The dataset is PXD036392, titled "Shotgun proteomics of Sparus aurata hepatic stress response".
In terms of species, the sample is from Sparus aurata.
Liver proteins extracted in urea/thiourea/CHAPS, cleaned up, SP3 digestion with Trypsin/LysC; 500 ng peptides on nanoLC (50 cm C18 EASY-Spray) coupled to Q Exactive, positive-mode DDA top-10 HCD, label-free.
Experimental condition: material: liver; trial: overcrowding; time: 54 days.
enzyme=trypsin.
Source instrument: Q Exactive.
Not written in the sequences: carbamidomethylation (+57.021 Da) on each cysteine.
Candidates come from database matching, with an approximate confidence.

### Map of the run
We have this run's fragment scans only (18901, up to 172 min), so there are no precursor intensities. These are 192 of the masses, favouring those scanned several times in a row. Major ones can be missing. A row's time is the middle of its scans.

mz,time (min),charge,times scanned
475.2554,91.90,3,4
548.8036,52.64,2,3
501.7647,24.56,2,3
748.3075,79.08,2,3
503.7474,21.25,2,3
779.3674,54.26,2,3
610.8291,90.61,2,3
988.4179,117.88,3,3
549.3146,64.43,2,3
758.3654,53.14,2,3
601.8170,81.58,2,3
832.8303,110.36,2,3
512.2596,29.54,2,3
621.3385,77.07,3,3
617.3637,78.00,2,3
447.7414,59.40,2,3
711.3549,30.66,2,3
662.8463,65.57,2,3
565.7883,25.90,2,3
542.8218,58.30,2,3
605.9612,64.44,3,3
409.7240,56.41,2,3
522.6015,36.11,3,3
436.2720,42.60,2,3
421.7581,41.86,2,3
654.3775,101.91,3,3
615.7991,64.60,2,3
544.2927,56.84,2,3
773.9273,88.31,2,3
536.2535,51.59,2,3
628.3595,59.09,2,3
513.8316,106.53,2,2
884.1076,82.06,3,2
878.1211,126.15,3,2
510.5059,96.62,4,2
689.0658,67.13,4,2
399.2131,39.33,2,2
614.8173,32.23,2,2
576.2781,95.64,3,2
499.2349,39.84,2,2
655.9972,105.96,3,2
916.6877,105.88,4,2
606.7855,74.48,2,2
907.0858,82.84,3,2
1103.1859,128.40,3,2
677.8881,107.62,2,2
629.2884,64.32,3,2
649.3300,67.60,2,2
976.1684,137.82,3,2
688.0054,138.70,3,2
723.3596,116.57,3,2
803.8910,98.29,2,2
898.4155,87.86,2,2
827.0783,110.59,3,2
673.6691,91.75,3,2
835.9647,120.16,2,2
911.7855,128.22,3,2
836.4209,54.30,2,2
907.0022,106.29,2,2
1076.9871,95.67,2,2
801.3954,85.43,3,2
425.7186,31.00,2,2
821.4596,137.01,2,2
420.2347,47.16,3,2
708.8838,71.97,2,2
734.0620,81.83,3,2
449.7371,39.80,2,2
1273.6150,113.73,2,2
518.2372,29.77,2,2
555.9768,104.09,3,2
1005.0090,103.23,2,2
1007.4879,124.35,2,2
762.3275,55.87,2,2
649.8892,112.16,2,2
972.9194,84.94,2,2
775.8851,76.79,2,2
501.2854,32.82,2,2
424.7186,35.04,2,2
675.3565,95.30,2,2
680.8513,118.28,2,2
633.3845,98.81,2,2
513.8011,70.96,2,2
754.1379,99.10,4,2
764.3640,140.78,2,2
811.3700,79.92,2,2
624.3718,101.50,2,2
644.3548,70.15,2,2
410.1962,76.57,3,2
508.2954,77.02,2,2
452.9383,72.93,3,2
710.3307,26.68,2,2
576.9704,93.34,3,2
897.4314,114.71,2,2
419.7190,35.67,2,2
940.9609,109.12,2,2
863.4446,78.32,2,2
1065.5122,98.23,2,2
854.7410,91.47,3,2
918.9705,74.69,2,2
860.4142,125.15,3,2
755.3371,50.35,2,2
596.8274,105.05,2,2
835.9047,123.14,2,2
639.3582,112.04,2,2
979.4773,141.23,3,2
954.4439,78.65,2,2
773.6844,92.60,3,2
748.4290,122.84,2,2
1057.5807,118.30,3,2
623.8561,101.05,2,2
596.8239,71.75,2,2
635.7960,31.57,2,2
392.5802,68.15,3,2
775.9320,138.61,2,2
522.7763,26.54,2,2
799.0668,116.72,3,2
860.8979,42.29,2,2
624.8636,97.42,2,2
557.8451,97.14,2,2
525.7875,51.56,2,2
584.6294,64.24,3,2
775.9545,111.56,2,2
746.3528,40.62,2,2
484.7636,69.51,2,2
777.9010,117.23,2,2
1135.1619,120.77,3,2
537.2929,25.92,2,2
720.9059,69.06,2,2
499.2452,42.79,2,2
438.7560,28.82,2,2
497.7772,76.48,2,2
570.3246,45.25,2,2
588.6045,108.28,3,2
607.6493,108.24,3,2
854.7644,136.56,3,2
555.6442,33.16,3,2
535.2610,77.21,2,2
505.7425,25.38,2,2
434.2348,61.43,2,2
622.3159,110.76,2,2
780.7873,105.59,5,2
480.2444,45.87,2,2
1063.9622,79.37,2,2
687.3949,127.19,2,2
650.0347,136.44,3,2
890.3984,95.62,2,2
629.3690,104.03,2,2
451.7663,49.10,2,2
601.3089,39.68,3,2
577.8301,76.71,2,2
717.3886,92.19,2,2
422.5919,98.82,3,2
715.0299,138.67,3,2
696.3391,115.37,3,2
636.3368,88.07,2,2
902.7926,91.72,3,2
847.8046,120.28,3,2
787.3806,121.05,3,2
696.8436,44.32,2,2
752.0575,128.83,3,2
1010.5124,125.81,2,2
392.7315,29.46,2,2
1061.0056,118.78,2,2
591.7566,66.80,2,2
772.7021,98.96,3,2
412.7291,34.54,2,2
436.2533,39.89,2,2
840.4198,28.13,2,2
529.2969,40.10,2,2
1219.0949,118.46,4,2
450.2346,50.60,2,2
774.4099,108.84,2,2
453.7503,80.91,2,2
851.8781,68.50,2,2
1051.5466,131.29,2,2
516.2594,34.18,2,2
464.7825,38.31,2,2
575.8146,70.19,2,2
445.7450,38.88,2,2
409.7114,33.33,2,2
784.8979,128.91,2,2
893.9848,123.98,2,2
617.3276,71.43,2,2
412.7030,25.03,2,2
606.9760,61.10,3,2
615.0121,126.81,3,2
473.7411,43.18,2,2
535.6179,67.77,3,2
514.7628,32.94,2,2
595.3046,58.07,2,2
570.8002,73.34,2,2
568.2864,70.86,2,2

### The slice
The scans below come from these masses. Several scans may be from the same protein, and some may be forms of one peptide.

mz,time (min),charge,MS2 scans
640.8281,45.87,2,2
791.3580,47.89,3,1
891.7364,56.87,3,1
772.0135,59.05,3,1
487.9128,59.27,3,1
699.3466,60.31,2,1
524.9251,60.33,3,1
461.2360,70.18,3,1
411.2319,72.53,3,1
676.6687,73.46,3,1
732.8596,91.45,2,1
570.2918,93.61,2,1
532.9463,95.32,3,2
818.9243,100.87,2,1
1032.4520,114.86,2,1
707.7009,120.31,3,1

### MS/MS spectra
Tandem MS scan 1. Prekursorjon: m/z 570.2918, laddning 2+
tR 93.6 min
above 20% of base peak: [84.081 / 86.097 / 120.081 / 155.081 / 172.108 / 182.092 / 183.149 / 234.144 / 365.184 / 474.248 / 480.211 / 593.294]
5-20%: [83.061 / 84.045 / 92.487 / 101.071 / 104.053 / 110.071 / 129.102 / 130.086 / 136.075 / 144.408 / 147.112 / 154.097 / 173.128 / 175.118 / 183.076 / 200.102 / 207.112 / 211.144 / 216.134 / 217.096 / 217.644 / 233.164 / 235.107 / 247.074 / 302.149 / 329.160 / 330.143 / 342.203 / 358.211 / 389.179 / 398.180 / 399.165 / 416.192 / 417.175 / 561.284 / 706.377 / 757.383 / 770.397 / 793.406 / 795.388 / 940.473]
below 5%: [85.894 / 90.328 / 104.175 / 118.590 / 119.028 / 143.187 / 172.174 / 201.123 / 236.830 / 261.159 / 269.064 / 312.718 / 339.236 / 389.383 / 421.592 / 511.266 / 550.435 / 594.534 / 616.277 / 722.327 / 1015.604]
Ranking:
  QAFSLIDMSK | 99%
Matched peaks: [(84.045, "Imm-Q-NH3"), (84.081, "Imm-K-NH3"), (86.097, "Imm-L/I"), (101.071, "a1"), (104.053, "Imm-M"), (120.081, "Imm-F"), (129.102, "y1-H2O"), (130.086, "y1-NH3"), (147.112, "y1"), (172.108, "a2"), (173.128, "int SL-CO"), (182.092, "b2-H2O"), (183.076, "b2-NH3"), (200.102, "b2"), (201.123, "int SL"), (207.112, "int FS-CO"), (216.134, "y2-H2O"), (217.096, "int FS-H2O"), (234.144, "y2"), (235.107, "int FS"), (247.074, "int DM"), (329.160, "b3-H2O"), (330.143, "b3-NH3"), (342.203, "int LID"), (365.184, "y3"), (416.192, "b4-H2O"), (417.175, "b4-NH3"), (480.211, "y4"), (561.284, "prec-H2O^2"), (593.294, "y5"), (706.377, "y6"), (757.383, "b7-H2O"), (793.406, "y7"), (940.473, "y8")]

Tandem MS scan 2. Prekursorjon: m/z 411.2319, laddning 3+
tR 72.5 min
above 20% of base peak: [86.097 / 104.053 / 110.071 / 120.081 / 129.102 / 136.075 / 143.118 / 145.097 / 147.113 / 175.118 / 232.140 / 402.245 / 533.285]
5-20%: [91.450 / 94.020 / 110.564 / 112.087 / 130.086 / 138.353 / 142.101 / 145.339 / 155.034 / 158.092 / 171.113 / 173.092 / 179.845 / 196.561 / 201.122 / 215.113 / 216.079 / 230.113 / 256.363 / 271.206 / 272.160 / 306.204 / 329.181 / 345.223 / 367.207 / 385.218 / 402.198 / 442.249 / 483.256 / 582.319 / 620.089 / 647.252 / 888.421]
Ranking:
  TAVVTGAVMGIGR | 99%
Matched peaks: [(86.097, "Imm-L/I"), (104.053, "Imm-M"), (112.087, "Imm-R-NH3"), (143.118, "int AV-CO"), (145.097, "a2"), (158.092, "y1-NH3"), (171.113, "int AV"), (173.092, "b2"), (175.118, "y1"), (201.122, "int VT"), (215.113, "y2-NH3"), (230.113, "int TGA"), (232.140, "y2"), (272.160, "b3"), (329.181, "int VTGA"), (345.223, "y3"), (385.218, "y4-NH3"), (402.245, "y4"), (533.285, "y5"), (582.319, "b7-H2O")]

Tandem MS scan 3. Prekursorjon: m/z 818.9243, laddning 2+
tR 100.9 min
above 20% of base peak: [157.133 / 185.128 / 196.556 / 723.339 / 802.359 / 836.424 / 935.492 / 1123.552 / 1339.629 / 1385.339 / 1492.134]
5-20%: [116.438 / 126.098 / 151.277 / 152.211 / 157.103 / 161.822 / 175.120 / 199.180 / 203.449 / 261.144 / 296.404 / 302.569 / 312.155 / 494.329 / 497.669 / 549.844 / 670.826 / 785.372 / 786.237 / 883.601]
Ranking: unidentified

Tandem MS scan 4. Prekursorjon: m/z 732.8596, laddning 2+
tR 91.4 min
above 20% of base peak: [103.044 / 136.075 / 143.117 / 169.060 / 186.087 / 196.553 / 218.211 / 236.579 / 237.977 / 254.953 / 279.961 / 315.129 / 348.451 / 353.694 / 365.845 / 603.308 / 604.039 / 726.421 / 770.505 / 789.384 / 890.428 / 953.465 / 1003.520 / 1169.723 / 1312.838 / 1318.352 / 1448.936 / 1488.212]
Ranking:
  GQEFLTWNDVQK | 99%
Matched peaks: [(169.060, "b2-NH3"), (186.087, "b2"), (315.129, "b3"), (603.308, "y5"), (789.384, "y6"), (890.428, "y7"), (1003.520, "y8")]

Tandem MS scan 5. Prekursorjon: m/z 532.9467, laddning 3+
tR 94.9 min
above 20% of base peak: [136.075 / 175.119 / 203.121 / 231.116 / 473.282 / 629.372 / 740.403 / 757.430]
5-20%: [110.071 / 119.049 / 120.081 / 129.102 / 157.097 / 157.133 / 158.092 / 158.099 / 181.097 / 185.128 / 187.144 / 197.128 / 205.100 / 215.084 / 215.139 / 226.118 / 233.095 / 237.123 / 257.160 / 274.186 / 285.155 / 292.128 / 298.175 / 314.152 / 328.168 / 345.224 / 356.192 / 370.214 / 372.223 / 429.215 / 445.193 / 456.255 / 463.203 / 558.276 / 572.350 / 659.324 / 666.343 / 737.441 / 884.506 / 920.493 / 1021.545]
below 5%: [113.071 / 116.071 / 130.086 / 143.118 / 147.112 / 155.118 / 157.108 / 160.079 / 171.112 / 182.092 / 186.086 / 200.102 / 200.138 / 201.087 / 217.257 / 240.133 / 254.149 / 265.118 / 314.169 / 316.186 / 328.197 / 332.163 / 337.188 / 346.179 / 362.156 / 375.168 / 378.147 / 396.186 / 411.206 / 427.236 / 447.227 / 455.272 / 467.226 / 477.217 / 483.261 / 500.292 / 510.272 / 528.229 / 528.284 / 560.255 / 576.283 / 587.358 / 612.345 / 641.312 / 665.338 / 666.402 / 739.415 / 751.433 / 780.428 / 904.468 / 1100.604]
Ranking:
  MVMTLTYQGVQAVR | 99%
Matched peaks: [(129.102, "int GV-CO"), (136.075, "Imm-Y"), (143.118, "int AV-CO"), (157.097, "int GV"), (157.108, "y1-H2O"), (158.092, "y1-NH3"), (171.112, "int AV"), (175.119, "y1"), (186.086, "int QG"), (187.144, "int TL-CO"), (197.128, "int TL-H2O"), (200.102, "int QA"), (203.121, "a2"), (205.100, "int MT-CO"), (215.084, "int MT-H2O"), (215.139, "int TL"), (231.116, "b2"), (233.095, "int MT"), (237.123, "int TY-CO"), (257.160, "y2-NH3"), (265.118, "int TY"), (274.186, "y2"), (285.155, "int QGV"), (292.128, "int YQ"), (298.175, "int TLT-H2O"), (314.152, "int VMT-H2O"), (316.186, "int TLT"), (328.168, "int MTL-H2O"), (328.197, "y3-NH3"), (332.163, "int VMT"), (345.224, "y3"), (346.179, "int MTL"), (356.192, "int GVQA"), (362.156, "b3"), (445.193, "b4-H2O"), (447.227, "int MTLT"), (455.272, "y4-H2O"), (456.255, "y4-NH3"), (463.203, "b4"), (473.282, "y4"), (558.276, "b5-H2O"), (572.350, "y5"), (576.283, "b5"), (612.345, "y6-NH3"), (629.372, "y6"), (659.324, "b6-H2O"), (740.403, "y7-NH3"), (757.430, "y7"), (920.493, "y8"), (1021.545, "y9")]

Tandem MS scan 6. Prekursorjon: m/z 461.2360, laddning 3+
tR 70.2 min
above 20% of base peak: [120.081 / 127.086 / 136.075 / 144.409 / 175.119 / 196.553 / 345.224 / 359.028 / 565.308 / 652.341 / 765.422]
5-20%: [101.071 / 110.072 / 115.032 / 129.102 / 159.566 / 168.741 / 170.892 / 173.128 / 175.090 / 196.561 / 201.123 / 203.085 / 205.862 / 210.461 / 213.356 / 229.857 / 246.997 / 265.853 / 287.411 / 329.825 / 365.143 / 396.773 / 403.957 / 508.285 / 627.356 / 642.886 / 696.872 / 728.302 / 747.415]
Ranking:
  AMAANSALSGYGIR | 99%
Matched peaks: [(136.075, "Imm-Y"), (175.090, "a2"), (175.119, "y1"), (203.085, "b2"), (345.224, "y3"), (365.143, "int SGYG"), (508.285, "y4"), (565.308, "y5"), (652.341, "y6"), (747.415, "y7-H2O"), (765.422, "y7")]

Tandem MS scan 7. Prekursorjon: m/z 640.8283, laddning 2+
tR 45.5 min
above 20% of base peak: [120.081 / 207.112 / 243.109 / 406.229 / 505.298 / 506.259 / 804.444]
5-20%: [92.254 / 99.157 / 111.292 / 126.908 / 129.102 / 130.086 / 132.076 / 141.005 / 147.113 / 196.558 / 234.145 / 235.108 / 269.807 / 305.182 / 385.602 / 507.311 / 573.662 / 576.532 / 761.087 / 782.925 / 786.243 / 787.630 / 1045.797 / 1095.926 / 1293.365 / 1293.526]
Ranking:
  SFNQGELVTASK | 99%
Matched peaks: [(120.081, "Imm-F"), (129.102, "y1-H2O"), (130.086, "y1-NH3"), (147.113, "y1"), (207.112, "a2"), (234.145, "y2"), (235.108, "b2"), (243.109, "int NQ"), (305.182, "y3"), (406.229, "y4"), (505.298, "y5"), (804.444, "y8")]

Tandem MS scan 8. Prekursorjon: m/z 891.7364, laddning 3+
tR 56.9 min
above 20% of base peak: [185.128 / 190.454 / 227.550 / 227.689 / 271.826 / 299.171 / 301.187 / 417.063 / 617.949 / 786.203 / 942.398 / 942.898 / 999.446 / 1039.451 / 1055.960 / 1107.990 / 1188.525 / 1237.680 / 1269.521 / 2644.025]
Ranking:
  LANYTNLTQGAQEHEEAEEDEGPK | 90%
Matched peaks: [(185.128, "b2"), (299.171, "b3"), (301.187, "y3"), (942.398, "y17^2"), (942.898, "y17^2 iso1"), (1055.960, "y19^2"), (1269.521, "y11")]

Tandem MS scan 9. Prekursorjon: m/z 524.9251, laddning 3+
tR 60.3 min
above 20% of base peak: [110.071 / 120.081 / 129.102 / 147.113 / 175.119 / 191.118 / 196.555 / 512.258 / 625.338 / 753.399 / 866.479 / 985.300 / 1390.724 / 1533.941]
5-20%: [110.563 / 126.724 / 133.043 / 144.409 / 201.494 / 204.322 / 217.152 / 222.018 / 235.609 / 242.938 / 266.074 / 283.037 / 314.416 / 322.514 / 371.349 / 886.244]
Ranking:
  AFVDNCLQLHAER | 90%
Matched peaks: [(110.071, "Imm-H"), (120.081, "Imm-F"), (133.043, "Imm-C(cam)"), (175.119, "y1"), (191.118, "a2"), (512.258, "y4"), (625.338, "y5"), (753.399, "y6"), (866.479, "y7")]

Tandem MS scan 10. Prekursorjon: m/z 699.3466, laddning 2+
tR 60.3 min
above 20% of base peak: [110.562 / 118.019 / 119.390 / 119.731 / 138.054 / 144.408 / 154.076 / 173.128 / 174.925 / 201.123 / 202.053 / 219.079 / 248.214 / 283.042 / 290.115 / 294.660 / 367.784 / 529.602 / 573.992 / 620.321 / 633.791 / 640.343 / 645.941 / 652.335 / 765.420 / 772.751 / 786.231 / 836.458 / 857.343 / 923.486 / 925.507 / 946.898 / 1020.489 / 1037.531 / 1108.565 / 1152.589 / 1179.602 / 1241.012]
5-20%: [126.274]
Relative to scan 6, the neutral mass is about 15.99 Da heavier. The peaks in common include that scan's y6 and y7. Shifted by that mass: scan 6's b2 to 219.079.
Ranking:
  AM(ox)AANSALSGYGIR | 99%
Matched peaks: [(219.079, "b2"), (290.115, "b3"), (652.335, "y6"), (765.420, "y7"), (836.458, "y8"), (923.486, "y9"), (1037.531, "y10"), (1108.565, "y11"), (1179.602, "y12")]

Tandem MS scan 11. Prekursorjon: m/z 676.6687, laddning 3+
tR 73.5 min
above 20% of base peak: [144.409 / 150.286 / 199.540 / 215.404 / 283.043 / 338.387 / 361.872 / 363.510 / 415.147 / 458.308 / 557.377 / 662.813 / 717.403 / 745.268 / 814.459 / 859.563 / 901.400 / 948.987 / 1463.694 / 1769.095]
Ranking:
  ITQYHEEPDTPCVLGLR | 90%
Matched peaks: [(458.308, "y4"), (557.377, "y5"), (717.403, "y6"), (814.459, "y7"), (901.400, "b7")]

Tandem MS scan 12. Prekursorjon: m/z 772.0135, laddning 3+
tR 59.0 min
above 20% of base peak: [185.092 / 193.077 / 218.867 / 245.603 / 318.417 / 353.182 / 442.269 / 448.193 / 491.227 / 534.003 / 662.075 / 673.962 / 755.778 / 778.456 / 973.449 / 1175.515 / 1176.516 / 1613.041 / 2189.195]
Ranking:
  SPPSFNDDTYSFYYPTEKR | 60%
  PSVSPDAPSDSVSDTPFHCPSK | 15%
The evidence is split between these peptides.
Matched peaks for the first candidate: [(185.092, "b2"), (973.449, "y15^2")]

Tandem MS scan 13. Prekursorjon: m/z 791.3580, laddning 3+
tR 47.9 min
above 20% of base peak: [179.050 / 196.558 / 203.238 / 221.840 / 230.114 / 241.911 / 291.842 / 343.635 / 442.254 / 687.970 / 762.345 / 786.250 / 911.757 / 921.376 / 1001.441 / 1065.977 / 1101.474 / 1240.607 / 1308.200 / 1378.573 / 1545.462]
Ranking: no peptide assigned

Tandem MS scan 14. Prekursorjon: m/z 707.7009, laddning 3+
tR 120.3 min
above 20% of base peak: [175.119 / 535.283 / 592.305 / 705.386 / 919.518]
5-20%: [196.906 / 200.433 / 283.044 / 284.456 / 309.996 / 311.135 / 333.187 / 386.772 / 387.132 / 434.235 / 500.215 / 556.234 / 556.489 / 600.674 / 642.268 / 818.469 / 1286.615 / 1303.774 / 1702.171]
Ranking:
  EGSMLLVEGNTATLLGTTSAR | 90%
Matched peaks: [(175.119, "y1"), (333.187, "y3"), (387.132, "b4-H2O"), (434.235, "y4"), (500.215, "b5-H2O"), (535.283, "y5"), (592.305, "y6"), (705.386, "y7"), (818.469, "y8"), (919.518, "y9")]

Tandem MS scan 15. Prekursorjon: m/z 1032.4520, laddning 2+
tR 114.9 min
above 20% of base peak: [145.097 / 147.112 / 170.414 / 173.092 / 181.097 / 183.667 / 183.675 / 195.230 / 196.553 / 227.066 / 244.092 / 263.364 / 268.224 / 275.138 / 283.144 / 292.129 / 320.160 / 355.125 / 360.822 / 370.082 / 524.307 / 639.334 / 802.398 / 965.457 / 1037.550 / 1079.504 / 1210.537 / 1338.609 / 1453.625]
Ranking:
  TAFYQDQMNYYDTYIK | 99%
Matched peaks: [(145.097, "a2"), (147.112, "y1"), (173.092, "b2"), (244.092, "int QD"), (292.129, "int YQ"), (320.160, "b3"), (524.307, "y4"), (639.334, "y5"), (802.398, "y6"), (965.457, "y7"), (1079.504, "y8"), (1210.537, "y9"), (1338.609, "y10"), (1453.625, "y11")]

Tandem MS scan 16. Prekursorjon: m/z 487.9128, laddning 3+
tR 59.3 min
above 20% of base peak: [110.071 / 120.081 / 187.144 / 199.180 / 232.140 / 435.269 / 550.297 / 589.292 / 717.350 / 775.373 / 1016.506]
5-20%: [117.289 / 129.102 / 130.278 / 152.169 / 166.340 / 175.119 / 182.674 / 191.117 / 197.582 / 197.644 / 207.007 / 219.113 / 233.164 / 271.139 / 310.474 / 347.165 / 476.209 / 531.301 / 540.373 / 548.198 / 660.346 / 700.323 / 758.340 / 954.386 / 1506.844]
Ranking:
  RIFNEDHDLFR | 99%
Matched peaks: [(110.071, "Imm-H"), (120.081, "Imm-F"), (175.119, "y1"), (435.269, "y3"), (531.301, "b4"), (550.297, "y4"), (660.346, "b5"), (758.340, "b6-NH3"), (775.373, "b6")]

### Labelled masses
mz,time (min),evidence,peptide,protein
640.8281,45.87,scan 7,SFNQGELVTASK,ADD1
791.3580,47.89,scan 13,unknown,-
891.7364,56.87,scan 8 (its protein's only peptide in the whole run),LANYTNLTQGAQEHEEAEEDEGPK,SLC12A7 (rests on one peptide)
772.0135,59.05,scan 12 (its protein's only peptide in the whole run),SPPSFNDDTYSFYYPTEKR (uncertain),"ADCYAP1, if the peptide is right (rests on one peptide)"
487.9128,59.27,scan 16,RIFNEDHDLFR,ACADL
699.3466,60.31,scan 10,AM(ox)AANSALSGYGIR,15-hydroxyprostaglandin dehydrogenase [NAD(+)] (A0A671YDM0)
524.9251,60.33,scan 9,AFVDNCLQLHAER,ACADL
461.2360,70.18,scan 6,AMAANSALSGYGIR,15-hydroxyprostaglandin dehydrogenase [NAD(+)] (A0A671YDM0)
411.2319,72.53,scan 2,TAVVTGAVMGIGR,15-hydroxyprostaglandin dehydrogenase [NAD(+)] (A0A671YDM0)
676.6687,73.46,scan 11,ITQYHEEPDTPCVLGLR,si:dkey-69o16.5
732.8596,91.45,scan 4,GQEFLTWNDVQK,IQGAP2
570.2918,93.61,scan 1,QAFSLIDMSK,FTCD
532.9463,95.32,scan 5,MVMTLTYQGVQAVR,FABP7
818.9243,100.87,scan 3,unknown,-
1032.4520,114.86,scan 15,TAFYQDQMNYYDTYIK,IQGAP2
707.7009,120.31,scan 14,EGSMLLVEGNTATLLGTTSAR,si:dkey-69o16.5

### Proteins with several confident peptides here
- Scans 2, 6 and 10: 2 peptides of 15-hydroxyprostaglandin dehydrogenase [NAD(+)] (zgc:56585, A0A671YDM0). These scans cover residues 68-80 and 225-238 of its 318 residues.
- Scans 4 and 15: 2 peptides of IQ motif containing GTPase activating protein 2 (IQGAP2, A0A671TM12). These scans cover residues 521-532 and 1521-1536 of its 1662 residues.
- Scans 9 and 16: 2 peptides of Long-chain specific acyl-CoA dehydrogenase, mitochondrial (ACADL, A0A671WYB1). These scans cover residues 53-63 and 348-360 of its 432 residues.
- Scans 11 and 14: 2 peptides of dipeptidase E (si:dkey-69o16.5, A0A671V2F8). These scans cover residues 178-215 of its 238 residues.